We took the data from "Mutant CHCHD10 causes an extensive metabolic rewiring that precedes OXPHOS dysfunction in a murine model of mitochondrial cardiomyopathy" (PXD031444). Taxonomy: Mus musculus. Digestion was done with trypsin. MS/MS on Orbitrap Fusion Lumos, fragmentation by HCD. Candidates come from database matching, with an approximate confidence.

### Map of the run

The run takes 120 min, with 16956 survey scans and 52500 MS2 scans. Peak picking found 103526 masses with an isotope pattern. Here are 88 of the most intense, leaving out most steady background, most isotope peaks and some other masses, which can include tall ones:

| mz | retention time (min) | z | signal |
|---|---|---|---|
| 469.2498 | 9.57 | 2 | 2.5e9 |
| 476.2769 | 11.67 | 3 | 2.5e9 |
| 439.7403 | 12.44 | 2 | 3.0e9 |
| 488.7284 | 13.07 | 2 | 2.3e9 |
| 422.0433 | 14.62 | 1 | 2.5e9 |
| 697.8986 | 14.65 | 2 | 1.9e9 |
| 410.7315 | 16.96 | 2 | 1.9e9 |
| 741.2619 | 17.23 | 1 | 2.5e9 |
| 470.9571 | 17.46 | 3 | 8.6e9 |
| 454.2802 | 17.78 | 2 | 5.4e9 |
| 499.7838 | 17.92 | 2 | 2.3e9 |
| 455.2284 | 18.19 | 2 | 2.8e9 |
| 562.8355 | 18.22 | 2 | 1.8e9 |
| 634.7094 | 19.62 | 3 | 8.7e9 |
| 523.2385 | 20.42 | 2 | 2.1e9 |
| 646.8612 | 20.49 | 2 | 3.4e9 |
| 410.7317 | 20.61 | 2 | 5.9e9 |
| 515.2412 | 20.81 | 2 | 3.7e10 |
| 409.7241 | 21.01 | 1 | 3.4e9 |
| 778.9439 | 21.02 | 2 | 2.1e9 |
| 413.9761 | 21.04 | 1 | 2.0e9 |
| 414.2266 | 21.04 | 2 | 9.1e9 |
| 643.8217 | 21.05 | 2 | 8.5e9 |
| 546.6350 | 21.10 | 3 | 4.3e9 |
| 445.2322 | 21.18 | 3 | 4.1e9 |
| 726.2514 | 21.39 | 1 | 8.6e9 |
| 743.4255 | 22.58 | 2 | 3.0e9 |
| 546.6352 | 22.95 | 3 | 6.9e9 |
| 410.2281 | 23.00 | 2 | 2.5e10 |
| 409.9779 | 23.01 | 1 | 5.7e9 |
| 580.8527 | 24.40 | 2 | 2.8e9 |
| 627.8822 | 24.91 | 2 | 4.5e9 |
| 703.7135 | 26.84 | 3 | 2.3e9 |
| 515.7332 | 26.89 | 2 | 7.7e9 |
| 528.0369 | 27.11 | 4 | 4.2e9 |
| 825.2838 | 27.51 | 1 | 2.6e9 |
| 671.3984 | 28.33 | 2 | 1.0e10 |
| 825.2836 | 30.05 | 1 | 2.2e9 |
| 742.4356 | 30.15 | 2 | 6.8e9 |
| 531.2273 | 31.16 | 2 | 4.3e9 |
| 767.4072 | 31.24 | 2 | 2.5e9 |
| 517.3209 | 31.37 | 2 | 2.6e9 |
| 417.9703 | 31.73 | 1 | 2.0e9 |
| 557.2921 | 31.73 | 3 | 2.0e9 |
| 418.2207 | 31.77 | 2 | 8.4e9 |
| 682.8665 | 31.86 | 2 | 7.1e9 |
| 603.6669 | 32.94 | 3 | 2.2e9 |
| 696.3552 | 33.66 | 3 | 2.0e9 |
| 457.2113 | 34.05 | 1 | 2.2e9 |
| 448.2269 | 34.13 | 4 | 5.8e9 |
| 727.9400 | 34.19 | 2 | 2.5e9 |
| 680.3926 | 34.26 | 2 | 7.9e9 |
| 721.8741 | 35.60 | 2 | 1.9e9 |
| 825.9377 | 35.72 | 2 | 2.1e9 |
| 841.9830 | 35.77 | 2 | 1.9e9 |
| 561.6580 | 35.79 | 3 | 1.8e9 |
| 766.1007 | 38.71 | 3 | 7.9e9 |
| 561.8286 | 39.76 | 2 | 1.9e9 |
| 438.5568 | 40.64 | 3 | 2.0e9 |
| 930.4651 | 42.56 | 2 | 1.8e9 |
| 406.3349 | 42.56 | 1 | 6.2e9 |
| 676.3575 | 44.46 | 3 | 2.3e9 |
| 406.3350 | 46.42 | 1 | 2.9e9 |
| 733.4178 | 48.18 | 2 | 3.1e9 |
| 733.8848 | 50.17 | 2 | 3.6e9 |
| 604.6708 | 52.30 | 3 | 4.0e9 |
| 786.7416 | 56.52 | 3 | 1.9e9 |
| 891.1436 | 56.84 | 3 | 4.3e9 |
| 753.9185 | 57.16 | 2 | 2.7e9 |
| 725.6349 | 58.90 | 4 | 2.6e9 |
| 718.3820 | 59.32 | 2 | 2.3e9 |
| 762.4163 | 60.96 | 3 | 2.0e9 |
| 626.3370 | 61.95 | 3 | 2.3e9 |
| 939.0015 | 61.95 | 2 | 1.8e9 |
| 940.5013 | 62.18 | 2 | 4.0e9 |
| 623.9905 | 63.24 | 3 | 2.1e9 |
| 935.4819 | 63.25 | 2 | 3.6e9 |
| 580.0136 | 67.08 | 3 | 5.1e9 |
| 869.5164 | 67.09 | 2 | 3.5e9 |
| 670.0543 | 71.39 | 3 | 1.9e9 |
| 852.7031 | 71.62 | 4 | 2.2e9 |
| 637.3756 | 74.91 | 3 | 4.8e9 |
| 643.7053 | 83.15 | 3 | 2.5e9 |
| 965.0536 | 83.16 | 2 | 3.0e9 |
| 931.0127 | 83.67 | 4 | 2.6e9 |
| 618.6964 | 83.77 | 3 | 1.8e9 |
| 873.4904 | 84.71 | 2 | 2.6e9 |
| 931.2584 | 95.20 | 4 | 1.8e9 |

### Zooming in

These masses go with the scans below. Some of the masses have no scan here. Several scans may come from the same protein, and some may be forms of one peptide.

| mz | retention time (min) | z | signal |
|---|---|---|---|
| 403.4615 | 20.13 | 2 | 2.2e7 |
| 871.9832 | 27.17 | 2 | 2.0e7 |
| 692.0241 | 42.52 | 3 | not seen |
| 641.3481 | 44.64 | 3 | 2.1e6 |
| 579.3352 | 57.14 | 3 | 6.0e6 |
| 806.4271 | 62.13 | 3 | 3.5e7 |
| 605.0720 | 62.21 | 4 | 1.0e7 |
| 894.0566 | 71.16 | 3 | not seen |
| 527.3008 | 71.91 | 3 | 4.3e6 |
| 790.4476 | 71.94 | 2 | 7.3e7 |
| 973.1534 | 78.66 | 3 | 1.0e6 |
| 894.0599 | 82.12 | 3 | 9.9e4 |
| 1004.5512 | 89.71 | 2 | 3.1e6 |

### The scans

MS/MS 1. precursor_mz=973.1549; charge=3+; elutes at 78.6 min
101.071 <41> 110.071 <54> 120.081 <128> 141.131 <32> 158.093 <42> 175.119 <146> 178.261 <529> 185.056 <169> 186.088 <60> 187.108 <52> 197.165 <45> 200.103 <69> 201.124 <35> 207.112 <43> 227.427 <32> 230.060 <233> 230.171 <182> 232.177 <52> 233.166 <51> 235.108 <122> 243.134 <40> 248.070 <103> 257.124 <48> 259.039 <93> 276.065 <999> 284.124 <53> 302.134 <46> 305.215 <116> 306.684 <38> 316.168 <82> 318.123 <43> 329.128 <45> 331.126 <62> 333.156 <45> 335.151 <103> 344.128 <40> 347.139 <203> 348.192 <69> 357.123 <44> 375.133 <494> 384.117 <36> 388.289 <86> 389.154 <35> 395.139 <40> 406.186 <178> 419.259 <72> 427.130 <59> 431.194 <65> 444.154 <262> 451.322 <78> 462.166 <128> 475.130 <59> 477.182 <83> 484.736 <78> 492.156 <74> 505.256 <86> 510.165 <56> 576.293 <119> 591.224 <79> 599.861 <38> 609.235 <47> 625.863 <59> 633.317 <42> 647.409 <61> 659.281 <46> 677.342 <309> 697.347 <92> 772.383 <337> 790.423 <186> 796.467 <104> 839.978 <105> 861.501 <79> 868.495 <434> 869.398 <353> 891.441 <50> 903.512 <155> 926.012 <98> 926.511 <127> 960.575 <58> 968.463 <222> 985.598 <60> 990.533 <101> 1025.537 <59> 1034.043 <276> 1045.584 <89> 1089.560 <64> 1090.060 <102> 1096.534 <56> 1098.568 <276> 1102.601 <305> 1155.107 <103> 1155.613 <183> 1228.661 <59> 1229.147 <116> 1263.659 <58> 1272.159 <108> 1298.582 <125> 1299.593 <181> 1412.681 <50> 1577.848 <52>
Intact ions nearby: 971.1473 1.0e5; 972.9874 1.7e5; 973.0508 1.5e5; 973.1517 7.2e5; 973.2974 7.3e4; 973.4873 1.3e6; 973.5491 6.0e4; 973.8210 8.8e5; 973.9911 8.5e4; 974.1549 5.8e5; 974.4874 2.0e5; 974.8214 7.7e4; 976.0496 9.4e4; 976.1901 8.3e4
Peak annotations: 120.081 [imm F]; 158.093 [y1-NH3]; 175.119 [y1]; 187.108 [int VS]; 200.103 [int GAA]; 207.112 [int SF-CO]; 235.108 [int SF]; 243.134 [int LE]; 248.070 [a2]; 276.065 [b2]; 284.124 [int DVS-H2O]; 302.134 [int DVS]; 305.215 [cleaved tag]; 318.123 [y2-NH3]; 335.151 [y2]; 347.139 [a3]; 348.192 [int SFL]; 357.123 [b3-H2O]; 375.133 [b3]; 406.186 [y3]; 444.154 [b4-H2O]; 462.166 [b4]; 505.256 [y4]; 576.293 [y5]; 591.224 [b5-H2O]; 609.235 [b5]; 677.342 [y6]; 790.423 [y7]; 796.467 [y13 2+]; 839.978 [y14 2+]; 868.495 [y15 2+]; 903.512 [y8]; 926.012 [y16 2+]; 926.511 [y16 2+ isotope]; 990.533 [y17 2+]; 1025.537 [y18-NH3 2+]; 1034.043 [y18 2+]; 1045.584 [y10]; 1089.560 [y19-H2O 2+]; 1090.060 [y19-NH3 2+]; 1098.568 [y19 2+]; 1102.601 [y11]; 1155.107 [y20 2+]; 1155.613 [y20 2+ isotope]; 1263.659 [y22-NH3 2+]; 1272.159 [y22 2+]
Shortlist:
  C(cam)DVSFLESEDGSGK(tmtpro)GAALITAVAC(cam)R	confident

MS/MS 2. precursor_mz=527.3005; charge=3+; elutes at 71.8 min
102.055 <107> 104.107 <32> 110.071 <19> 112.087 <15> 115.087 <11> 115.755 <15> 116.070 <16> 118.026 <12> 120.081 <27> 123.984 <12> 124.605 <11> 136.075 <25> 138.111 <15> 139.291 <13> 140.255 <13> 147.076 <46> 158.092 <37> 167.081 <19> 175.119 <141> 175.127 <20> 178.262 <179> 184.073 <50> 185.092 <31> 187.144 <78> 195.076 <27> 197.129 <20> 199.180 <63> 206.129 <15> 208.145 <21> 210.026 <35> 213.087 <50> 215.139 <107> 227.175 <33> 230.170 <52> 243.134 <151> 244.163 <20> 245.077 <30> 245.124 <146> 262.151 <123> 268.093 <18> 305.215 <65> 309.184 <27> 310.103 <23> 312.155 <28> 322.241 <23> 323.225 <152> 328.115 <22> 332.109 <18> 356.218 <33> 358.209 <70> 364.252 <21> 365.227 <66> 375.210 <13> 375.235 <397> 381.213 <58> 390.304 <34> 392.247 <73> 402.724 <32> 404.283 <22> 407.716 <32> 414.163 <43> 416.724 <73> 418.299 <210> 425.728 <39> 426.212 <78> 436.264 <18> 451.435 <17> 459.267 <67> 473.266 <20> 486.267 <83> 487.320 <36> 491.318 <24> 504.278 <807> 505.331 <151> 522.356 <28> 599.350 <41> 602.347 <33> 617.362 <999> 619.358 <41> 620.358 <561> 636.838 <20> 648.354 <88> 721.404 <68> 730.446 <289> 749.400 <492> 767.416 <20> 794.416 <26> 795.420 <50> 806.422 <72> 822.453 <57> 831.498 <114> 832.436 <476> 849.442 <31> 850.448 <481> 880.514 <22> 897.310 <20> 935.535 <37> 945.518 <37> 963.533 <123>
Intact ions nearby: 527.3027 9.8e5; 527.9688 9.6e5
Peak annotations: 102.055 [imm E]; 112.087 [imm R-NH3]; 158.092 [y1-NH3]; 175.119 [y1]; 187.144 [int TL-CO]; 197.129 [int TL-H2O]; 199.180 [int LL-CO]; 215.139 [int TL]; 227.175 [int LL]; 243.134 [int LE]; 245.077 [int DE]; 245.124 [y2-NH3]; 262.151 [y2]; 305.215 [cleaved tag]; 309.184 [y5 2+]; 332.109 [int SDE]; 356.218 [int LLE]; 358.209 [y3-NH3]; 375.235 [y3]; 390.304 [a1]; 418.299 [b1]; 486.267 [y4-H2O]; 487.320 [b2-H2O]; 504.278 [y4]; 505.331 [b2]; 599.350 [y5-H2O]; 602.347 [b3-H2O]; 617.362 [y5]; 620.358 [b3]; 721.404 [a4]; 730.446 [y6]; 749.400 [b4]; 822.453 [a5]; 831.498 [y7]; 832.436 [b5-H2O]; 850.448 [b5]; 935.535 [a6]; 945.518 [b6-H2O]; 963.533 [b6]
Shortlist:
  (tmtpro)-LSDETLLEISR	confident

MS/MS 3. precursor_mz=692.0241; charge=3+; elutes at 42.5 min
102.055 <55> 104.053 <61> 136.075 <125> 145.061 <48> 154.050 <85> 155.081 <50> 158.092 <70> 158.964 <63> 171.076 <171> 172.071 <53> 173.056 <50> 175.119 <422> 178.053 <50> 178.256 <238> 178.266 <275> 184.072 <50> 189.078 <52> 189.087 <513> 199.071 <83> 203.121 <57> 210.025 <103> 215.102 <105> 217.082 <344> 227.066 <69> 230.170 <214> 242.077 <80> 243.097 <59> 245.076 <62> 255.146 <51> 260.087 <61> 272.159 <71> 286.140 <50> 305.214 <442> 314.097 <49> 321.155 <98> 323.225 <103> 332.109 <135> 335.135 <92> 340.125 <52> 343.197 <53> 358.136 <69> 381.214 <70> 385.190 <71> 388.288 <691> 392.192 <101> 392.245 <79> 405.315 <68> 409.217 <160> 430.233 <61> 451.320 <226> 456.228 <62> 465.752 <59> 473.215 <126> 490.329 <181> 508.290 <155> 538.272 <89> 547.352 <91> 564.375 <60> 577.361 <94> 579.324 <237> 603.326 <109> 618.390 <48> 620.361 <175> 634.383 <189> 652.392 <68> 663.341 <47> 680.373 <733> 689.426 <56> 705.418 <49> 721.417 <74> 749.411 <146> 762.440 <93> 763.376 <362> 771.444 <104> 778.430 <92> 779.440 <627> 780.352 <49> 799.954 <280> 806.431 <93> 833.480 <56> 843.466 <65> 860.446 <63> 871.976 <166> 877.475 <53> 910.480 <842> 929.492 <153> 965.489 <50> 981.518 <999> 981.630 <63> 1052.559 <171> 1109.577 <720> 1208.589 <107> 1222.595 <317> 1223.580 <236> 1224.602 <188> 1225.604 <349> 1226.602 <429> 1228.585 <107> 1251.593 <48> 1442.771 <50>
Peak annotations: 102.055 [imm E]; 104.053 [imm M]; 136.075 [imm Y]; 145.061 [int GS]; 158.092 [y1-NH3]; 173.056 [int DG]; 175.119 [y1]; 189.087 [a2]; 199.071 [b2-H2O]; 217.082 [b2]; 227.066 [int ED-H2O]; 242.077 [int DGS-H2O]; 245.076 [int ED]; 260.087 [int DGS]; 272.159 [int VTA]; 305.214 [cleaved tag]; 314.097 [b3-H2O]; 321.155 [y2-NH3]; 332.109 [b3]; 343.197 [int TAVA]; 392.192 [y3-NH3]; 409.217 [y3]; 490.329 [int GK(tmtpro)]; 508.290 [y4]; 538.272 [b9-H2O 2+]; 547.352 [int GK(tmtpro)G]; 577.361 [int SGK(tmtpro)]; 579.324 [y5]; 618.390 [int GK(tmtpro)GA]; 634.383 [int GSGK(tmtpro)]; 663.341 [y6-NH3]; 680.373 [y6]; 762.440 [y12-H2O 2+]; 771.444 [y12 2+]; 779.440 [y7]; 799.954 [y13 2+]; 843.466 [y14 2+]; 871.976 [y15 2+]; 910.480 [y8]; 929.492 [y16 2+]; 965.489 [b7]; 981.518 [y9]; 1052.559 [y10]; 1109.577 [y11]
Shortlist:
  SEDGSGK(tmtpro)GAAMVTAVAYR	confident

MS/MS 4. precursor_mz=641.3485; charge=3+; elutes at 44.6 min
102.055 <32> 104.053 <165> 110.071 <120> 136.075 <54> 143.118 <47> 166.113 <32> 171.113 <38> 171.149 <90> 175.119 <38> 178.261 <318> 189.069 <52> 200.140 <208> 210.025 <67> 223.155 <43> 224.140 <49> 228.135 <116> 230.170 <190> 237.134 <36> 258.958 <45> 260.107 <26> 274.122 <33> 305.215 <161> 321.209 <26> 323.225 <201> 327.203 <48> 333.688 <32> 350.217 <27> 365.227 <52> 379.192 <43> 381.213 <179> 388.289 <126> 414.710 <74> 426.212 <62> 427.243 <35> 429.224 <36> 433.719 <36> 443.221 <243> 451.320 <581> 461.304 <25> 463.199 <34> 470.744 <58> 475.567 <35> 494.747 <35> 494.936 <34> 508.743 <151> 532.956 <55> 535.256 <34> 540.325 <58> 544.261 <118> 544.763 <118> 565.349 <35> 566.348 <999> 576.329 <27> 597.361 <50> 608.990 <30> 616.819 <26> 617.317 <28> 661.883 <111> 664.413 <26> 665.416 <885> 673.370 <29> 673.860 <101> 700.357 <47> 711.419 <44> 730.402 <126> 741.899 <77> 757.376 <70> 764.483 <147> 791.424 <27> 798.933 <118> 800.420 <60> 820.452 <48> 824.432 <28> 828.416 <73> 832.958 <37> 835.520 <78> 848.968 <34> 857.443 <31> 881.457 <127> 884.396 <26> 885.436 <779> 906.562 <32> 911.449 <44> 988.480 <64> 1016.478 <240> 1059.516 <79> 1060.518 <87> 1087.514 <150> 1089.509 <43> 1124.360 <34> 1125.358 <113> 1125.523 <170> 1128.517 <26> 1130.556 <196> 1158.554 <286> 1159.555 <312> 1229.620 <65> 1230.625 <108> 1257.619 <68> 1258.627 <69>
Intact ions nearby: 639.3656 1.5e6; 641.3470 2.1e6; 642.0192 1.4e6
Peak annotations: 104.053 [imm M]; 143.118 [int AV-CO]; 171.113 [int AV]; 189.069 [int GM]; 260.107 [int AGM]; 274.122 [int LC(cam)]; 305.215 [cleaved tag]; 379.192 [b7 2+]; 414.710 [b8 2+]; 427.243 [b4]; 443.221 [b9 2+]; 451.320 [y1]; 508.743 [b10 2+]; 535.256 [b11-H2O 2+]; 540.325 [b5]; 544.261 [b11 2+]; 544.763 [b11 2+ isotope]; 566.348 [y2]; 665.416 [y3]; 700.357 [b6]; 757.376 [b7]; 764.483 [y4]; 800.420 [a8]; 828.416 [b8]; 835.520 [y5]; 857.443 [a9]; 885.436 [b9]; 906.562 [y6]; 988.480 [a10]; 1016.478 [b10]; 1059.516 [a11]; 1060.518 [a11 isotope]; 1087.514 [b11]; 1130.556 [a12]; 1158.554 [b12]; 1159.555 [b12 isotope]; 1229.620 [a13]; 1257.619 [b13]; 1258.627 [b13 isotope]
Shortlist:
  RAAQLC(cam)GAGMAAVVDK(tmtpro)	confident

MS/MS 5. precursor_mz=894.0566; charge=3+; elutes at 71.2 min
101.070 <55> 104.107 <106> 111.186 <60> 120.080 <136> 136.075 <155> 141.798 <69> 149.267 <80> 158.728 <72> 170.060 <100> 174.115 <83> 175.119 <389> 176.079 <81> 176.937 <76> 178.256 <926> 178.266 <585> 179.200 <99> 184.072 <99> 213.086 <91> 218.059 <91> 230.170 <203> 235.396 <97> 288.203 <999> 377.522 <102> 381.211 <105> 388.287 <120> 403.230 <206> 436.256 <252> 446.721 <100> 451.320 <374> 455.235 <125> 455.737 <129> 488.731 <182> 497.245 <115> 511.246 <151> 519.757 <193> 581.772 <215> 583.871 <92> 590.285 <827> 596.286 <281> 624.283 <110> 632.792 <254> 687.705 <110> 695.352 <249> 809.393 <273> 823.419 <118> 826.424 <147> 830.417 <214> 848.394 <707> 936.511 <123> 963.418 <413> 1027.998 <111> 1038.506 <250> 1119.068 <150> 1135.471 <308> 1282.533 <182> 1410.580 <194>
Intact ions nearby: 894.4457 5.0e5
Peak annotations: 120.080 [imm F]; 175.119 [y1]; 288.203 [y2]; 403.230 [y3]; 436.256 [b1]; 596.286 [b2]; 695.352 [b3]; 809.393 [b4]; 848.394 [y7]
Shortlist:
  (tmtpro)-MC(cam)VNM(ox)EWGAFGDNGC(cam)LDDLR	probable

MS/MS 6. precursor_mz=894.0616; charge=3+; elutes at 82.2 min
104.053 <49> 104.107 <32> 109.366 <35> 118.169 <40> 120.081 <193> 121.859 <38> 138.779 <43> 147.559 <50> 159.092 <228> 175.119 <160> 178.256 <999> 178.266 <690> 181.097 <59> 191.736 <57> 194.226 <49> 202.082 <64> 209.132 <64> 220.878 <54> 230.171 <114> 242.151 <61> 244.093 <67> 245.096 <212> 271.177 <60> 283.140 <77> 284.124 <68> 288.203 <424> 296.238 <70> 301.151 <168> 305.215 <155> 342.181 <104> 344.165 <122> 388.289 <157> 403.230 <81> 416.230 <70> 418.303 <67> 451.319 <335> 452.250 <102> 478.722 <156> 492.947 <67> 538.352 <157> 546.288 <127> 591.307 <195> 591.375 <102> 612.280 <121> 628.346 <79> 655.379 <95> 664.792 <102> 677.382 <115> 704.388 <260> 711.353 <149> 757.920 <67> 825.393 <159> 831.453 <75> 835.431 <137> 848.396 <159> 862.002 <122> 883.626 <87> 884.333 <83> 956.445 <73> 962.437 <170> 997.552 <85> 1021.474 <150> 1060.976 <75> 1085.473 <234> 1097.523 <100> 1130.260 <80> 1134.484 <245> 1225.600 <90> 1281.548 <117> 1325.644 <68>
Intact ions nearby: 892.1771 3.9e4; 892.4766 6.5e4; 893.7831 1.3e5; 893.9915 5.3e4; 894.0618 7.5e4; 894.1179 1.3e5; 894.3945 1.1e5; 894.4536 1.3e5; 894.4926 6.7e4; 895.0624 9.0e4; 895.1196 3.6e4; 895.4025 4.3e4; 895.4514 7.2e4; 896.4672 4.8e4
Same precursor as scan 5, but 11 min later. A modification may sit on another residue here, which would move the fragments between the two sites. Shared peaks include scan 5's y1, y2, y3 and y7.
Peak annotations: 104.053 [imm M]; 120.081 [imm F]; 159.092 [imm W]; 175.119 [y1]; 271.177 [y2-NH3]; 288.203 [y2]; 305.215 [cleaved tag]; 403.230 [y3]; 452.250 [b1]; 612.280 [b2]; 711.353 [b3]; 825.393 [b4]; 848.396 [y7]; 962.437 [y8]; 1021.474 [b6-CH4SO]; 1085.473 [b6]; 1134.484 [y10]; 1281.548 [y11]
Shortlist:
  (tmtpro)-M(ox)C(cam)VNMEWGAFGDNGC(cam)LDDLR	confident

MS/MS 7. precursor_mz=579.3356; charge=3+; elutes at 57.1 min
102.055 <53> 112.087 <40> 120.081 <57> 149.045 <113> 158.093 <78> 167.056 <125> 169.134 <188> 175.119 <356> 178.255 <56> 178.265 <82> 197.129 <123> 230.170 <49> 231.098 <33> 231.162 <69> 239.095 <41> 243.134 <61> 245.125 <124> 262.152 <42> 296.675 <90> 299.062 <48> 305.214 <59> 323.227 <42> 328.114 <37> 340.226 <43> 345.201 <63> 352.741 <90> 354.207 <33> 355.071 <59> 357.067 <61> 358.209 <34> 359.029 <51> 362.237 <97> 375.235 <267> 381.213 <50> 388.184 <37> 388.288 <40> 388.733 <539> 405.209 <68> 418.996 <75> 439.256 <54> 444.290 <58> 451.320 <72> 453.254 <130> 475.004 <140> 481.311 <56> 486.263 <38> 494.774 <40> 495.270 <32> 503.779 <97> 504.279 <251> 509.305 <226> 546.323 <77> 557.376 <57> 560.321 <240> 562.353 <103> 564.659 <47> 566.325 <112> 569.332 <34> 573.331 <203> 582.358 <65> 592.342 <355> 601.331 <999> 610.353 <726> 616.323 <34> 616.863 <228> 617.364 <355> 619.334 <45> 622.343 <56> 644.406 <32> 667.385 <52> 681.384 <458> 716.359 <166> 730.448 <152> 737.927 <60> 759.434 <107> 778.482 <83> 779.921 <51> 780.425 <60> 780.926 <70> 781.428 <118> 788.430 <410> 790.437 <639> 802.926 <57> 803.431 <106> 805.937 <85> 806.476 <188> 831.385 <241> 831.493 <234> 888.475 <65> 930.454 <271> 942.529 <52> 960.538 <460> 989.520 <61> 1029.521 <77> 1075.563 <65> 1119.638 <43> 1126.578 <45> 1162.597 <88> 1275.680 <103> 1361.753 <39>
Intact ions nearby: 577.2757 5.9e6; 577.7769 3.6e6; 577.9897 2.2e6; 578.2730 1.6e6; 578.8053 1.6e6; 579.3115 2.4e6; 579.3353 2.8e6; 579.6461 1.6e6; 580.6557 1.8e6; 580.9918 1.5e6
Against scan 2, the neutral mass is about 156.11 Da heavier. Recurring here: that scan's y1, y2, y3, y4, y5, y6 and y7. Moved by the same mass: scan 2's b6 to 1119.638 (b7 here).
Peak annotations: 102.055 [imm E]; 112.087 [imm R-NH3]; 158.093 [y1-NH3]; 175.119 [y1]; 231.098 [int ET]; 231.162 [b1 2+]; 243.134 [int LE]; 245.125 [y2-NH3]; 262.152 [y2]; 305.214 [cleaved tag]; 358.209 [y3-NH3]; 375.235 [y3]; 388.733 [b4 2+]; 453.254 [b5 2+]; 486.263 [y4-H2O]; 494.774 [b6-H2O 2+]; 495.270 [b6-NH3 2+]; 503.779 [b6 2+]; 504.279 [y4]; 557.376 [b2-NH3]; 560.321 [b7 2+]; 573.331 [parent-H2O 3+]; 616.863 [b8 2+]; 617.364 [y5]; 644.406 [b3-NH3]; 681.384 [b9 2+]; 730.448 [y6]; 737.927 [b10 2+]; 759.434 [b4-NH3]; 831.493 [y7]; 888.475 [b5-NH3]; 942.529 [y8-H2O]; 960.538 [y8]; 989.520 [b6-NH3]; 1075.563 [y9]; 1119.638 [b7]; 1162.597 [y10]; 1275.680 [y11]; 1361.753 [b9]
Shortlist:
  (tmtpro)-RLSDETLLEISR	confident

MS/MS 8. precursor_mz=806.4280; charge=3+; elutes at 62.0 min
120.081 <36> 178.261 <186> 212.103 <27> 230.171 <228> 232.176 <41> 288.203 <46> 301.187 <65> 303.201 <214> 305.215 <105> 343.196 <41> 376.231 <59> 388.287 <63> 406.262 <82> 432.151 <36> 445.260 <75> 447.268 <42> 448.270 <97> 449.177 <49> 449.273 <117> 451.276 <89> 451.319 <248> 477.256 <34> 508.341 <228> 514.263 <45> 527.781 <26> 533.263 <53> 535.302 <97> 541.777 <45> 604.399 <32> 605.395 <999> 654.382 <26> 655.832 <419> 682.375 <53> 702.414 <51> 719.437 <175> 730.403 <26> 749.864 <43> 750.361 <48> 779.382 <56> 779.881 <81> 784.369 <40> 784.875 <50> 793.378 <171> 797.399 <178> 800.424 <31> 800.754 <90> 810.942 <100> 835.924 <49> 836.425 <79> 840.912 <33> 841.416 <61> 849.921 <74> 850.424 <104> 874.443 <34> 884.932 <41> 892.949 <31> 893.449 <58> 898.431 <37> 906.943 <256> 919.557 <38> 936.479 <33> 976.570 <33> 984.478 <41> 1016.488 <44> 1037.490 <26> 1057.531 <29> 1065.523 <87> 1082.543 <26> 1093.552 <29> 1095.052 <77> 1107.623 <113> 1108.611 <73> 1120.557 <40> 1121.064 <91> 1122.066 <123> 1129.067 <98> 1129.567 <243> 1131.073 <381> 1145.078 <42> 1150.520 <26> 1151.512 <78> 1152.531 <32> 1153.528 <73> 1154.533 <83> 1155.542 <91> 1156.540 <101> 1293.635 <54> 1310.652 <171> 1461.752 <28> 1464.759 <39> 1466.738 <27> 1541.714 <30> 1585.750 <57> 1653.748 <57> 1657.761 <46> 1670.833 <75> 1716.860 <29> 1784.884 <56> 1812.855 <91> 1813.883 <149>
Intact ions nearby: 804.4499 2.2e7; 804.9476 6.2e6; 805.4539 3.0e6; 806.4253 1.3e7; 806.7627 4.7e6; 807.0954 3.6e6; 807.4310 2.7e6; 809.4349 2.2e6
Peak annotations: 120.081 [imm F]; 212.103 [int NP]; 303.201 [y3 2+]; 305.215 [cleaved tag]; 406.262 [b1]; 451.276 [y6-H2O 2+]; 451.319 [y1]; 477.256 [b5 2+]; 508.341 [y2]; 514.263 [int DREI]; 533.263 [b6-NH3 2+]; 535.302 [b2]; 541.777 [b6 2+]; 605.395 [y3]; 654.382 [a3]; 655.832 [b8 2+]; 682.375 [b3]; 702.414 [y4-NH3]; 719.437 [y4]; 749.864 [b10 2+]; 750.361 [b10 2+ isotope]; 779.382 [b4-H2O]; 784.369 [b11-H2O 2+]; 784.875 [b11-NH3 2+]; 793.378 [b11 2+]; 797.399 [b4]; 800.424 [parent-H2O 3+]; 800.754 [parent-NH3 3+]; 810.942 [y12 2+]; 840.912 [b12-H2O 2+]; 841.416 [b12-NH3 2+]; 849.921 [b12 2+]; 850.424 [b12 2+ isotope]; 898.431 [b13-NH3 2+]; 906.943 [b13 2+]; 919.557 [y6]; 936.479 [b5-NH3]; 976.570 [y7]; 1065.523 [b6-NH3]; 1082.543 [b6]; 1107.623 [y8]; 1293.635 [b8-NH3]; 1310.652 [b8]; 1464.759 [y11]; 1585.750 [b11]; 1784.884 [a13]; 1812.855 [b13]
Shortlist:
  (tmtpro)-TEFDREIDMGSLNPGK(tmtpro)	confident

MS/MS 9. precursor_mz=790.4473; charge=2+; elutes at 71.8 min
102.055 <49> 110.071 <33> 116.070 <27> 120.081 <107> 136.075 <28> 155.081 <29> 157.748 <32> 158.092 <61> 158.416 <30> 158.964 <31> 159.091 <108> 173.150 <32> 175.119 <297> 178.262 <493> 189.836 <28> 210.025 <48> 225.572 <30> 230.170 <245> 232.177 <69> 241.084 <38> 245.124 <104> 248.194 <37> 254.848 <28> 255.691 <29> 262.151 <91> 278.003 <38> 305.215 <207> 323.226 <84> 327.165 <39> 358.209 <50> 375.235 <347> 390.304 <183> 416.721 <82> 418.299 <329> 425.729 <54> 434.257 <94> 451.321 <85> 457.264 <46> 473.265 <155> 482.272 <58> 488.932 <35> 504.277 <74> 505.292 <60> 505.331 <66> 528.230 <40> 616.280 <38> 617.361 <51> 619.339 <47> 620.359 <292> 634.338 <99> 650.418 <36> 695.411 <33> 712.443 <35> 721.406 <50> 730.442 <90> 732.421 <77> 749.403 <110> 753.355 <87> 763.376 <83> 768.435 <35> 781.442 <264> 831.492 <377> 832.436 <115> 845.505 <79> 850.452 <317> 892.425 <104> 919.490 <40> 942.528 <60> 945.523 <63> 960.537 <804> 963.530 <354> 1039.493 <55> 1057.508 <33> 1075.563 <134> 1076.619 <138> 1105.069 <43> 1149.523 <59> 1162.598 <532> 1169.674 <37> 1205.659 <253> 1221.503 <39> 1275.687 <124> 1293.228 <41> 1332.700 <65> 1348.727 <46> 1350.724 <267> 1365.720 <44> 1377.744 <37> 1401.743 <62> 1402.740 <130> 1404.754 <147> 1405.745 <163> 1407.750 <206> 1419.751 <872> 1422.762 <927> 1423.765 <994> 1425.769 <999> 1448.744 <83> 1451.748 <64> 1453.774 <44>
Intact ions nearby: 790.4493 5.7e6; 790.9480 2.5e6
The same neutral mass as scan 2, at another charge and at about the same time. Recurring here: that scan's b6, y1, y2, y3, y4, y5, y6 and y7.
Peak annotations: 102.055 [imm E]; 158.092 [y1-NH3]; 175.119 [y1]; 245.124 [y2-NH3]; 262.151 [y2]; 305.215 [cleaved tag]; 358.209 [y3-NH3]; 375.235 [y3]; 390.304 [a1]; 418.299 [b1]; 457.264 [int ETLL]; 504.277 [y4]; 505.331 [b2]; 617.361 [y5]; 620.359 [b3]; 721.406 [a4]; 730.442 [y6]; 749.403 [b4]; 781.442 [parent-H2O 2+]; 831.492 [y7]; 832.436 [b5-H2O]; 850.452 [b5]; 942.528 [y8-H2O]; 945.523 [b6-H2O]; 960.537 [y8]; 963.530 [b6]; 1075.563 [y9]; 1076.619 [b7]; 1162.598 [y10]; 1205.659 [b8]
Shortlist:
  (tmtpro)-LSDETLLEISR	confident

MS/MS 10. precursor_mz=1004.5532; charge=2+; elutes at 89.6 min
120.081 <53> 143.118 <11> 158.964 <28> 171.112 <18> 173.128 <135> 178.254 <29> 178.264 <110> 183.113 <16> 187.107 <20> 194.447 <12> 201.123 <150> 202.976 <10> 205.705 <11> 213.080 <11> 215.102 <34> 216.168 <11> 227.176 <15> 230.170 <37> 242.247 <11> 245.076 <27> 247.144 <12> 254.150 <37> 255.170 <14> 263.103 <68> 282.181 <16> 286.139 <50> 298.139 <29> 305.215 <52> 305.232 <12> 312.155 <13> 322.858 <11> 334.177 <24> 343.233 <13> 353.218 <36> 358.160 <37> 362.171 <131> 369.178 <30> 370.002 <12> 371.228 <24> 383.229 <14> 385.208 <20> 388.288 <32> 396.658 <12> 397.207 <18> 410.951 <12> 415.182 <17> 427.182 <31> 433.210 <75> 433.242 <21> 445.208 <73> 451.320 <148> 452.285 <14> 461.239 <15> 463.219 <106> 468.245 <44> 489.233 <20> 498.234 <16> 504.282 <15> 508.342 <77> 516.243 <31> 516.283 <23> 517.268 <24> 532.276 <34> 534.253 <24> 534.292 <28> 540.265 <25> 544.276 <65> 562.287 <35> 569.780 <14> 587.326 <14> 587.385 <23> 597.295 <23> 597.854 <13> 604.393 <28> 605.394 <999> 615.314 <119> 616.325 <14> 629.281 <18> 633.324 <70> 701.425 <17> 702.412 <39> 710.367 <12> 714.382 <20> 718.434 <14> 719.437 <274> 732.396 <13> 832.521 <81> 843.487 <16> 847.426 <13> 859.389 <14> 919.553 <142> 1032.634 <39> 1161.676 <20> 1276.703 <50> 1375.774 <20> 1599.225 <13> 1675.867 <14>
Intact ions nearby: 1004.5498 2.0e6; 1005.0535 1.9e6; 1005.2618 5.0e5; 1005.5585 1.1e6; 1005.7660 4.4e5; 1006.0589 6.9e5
Peak annotations: 120.081 [imm F]; 143.118 [int VA-CO]; 171.112 [int VA]; 173.128 [a2]; 183.113 [b2-H2O]; 187.107 [int DV-CO]; 201.123 [b2]; 215.102 [int DV]; 245.076 [int DE]; 247.144 [int VF]; 263.103 [int FD]; 286.139 [int DVA]; 305.215 [cleaved tag]; 358.160 [int DEL]; 362.171 [int VFD]; 385.208 [int DVAV]; 415.182 [int AVDE]; 433.210 [int FDVA]; 445.208 [b4-H2O]; 451.320 [y1]; 461.239 [int VFDV]; 463.219 [b4]; 508.342 [y2]; 534.292 [a5]; 544.276 [b5-H2O]; 562.287 [b5]; 587.385 [y3-H2O]; 605.394 [y3]; 615.314 [b6-H2O]; 633.324 [b6]; 701.425 [y4-H2O]; 702.412 [y4-NH3]; 714.382 [b7-H2O]; 719.437 [y4]; 732.396 [b7]; 832.521 [y5]; 847.426 [b8]; 919.553 [y6]; 1032.634 [y7]; 1161.676 [y8]; 1276.703 [y9]; 1375.774 [y10]
Shortlist:
  TVFDVAVDELSLNPGK(tmtpro)	confident

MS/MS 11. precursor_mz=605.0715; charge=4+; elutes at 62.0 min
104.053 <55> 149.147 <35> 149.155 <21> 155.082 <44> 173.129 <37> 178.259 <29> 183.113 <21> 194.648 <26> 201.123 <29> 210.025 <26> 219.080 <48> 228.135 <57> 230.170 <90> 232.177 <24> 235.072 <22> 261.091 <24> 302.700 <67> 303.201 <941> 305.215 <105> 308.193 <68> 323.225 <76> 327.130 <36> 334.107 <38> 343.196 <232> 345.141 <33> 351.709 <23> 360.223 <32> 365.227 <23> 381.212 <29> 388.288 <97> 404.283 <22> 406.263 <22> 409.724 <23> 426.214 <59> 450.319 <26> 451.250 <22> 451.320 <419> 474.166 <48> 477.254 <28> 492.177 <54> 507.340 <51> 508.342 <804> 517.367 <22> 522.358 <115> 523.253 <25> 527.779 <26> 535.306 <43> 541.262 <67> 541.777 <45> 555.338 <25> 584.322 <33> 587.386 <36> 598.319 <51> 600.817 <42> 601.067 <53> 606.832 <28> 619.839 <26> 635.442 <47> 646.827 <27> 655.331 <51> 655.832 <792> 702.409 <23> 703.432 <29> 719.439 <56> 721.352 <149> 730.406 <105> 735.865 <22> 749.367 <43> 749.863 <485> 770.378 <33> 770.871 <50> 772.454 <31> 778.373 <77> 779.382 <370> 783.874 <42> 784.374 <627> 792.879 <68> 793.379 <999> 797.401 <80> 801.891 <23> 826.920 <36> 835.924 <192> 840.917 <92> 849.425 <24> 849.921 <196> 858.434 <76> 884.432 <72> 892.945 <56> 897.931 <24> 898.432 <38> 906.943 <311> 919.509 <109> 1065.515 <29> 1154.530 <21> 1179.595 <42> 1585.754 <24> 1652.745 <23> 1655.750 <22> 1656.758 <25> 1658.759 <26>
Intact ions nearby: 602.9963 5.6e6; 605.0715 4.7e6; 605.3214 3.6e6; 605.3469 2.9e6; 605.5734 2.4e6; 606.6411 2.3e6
The same neutral mass as scan 8, at another charge and at about the same time. The peaks in common include that scan's b11, b11 2+, b12 2+, b13 2+, y1, y2, y3 2+ and y4.
Peak annotations: 104.053 [imm M]; 155.082 [int PG]; 173.129 [int SL-CO]; 183.113 [int SL-H2O]; 201.123 [int SL]; 228.135 [int LN]; 303.201 [y3 2+]; 305.215 [cleaved tag]; 351.709 [y4-NH3 2+]; 360.223 [y4 2+]; 406.263 [b1]; 451.320 [y1]; 477.254 [b5 2+]; 508.342 [y2]; 535.306 [b2]; 541.777 [b6 2+]; 587.386 [y3-H2O]; 598.319 [b7 2+]; 600.817 [parent-NH3 4+]; 601.067 [parent-NH3 4+ isotope]; 646.827 [b8-H2O 2+]; 655.832 [b8 2+]; 702.409 [y4-NH3]; 719.439 [y4]; 721.352 [b9 2+]; 749.863 [b10 2+]; 784.374 [b11-H2O 2+]; 793.379 [b11 2+]; 797.401 [b4]; 840.917 [b12-H2O 2+]; 849.921 [b12 2+]; 897.931 [b13-H2O 2+]; 898.432 [b13-NH3 2+]; 906.943 [b13 2+]; 1065.515 [b6-NH3]; 1585.754 [b11]
Shortlist:
  (tmtpro)-TEFDREIDMGSLNPGK(tmtpro)	confident

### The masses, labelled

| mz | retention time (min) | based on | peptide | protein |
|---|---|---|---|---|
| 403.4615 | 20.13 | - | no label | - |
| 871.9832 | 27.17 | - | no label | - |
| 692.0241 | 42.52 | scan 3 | SEDGSGK(tmtpro)GAAMVTAVAYR | Hk2 |
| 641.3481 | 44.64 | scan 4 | RAAQLC(cam)GAGMAAVVDK(tmtpro) | Hk2 |
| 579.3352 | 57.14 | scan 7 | (tmtpro)-RLSDETLLEISR | Hk2 |
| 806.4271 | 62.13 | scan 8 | (tmtpro)-TEFDREIDMGSLNPGK(tmtpro) | Hk2 |
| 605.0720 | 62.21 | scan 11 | (tmtpro)-TEFDREIDMGSLNPGK(tmtpro) | Hk2 |
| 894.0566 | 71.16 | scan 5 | (tmtpro)-MC(cam)VNM(ox)EWGAFGDNGC(cam)LDDLR | Hk2 |
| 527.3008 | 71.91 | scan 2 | (tmtpro)-LSDETLLEISR | Hk2 |
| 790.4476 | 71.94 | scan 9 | (tmtpro)-LSDETLLEISR | Hk2 |
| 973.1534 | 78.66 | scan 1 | C(cam)DVSFLESEDGSGK(tmtpro)GAALITAVAC(cam)R | Hk2 |
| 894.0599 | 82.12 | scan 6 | (tmtpro)-M(ox)C(cam)VNMEWGAFGDNGC(cam)LDDLR | Hk2 |
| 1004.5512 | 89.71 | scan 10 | TVFDVAVDELSLNPGK(tmtpro) | Hk2 |

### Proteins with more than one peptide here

- Scans 1, 2, 3, 4, 5, 6, 7, 8, 9, 10 and 11: 8 peptides of Hexokinase-2 (Hk2, O08528). These scans cover residues 30-41, 275-290, 445-462, 703-738, 829-844 and 886-910 of its 917 residues.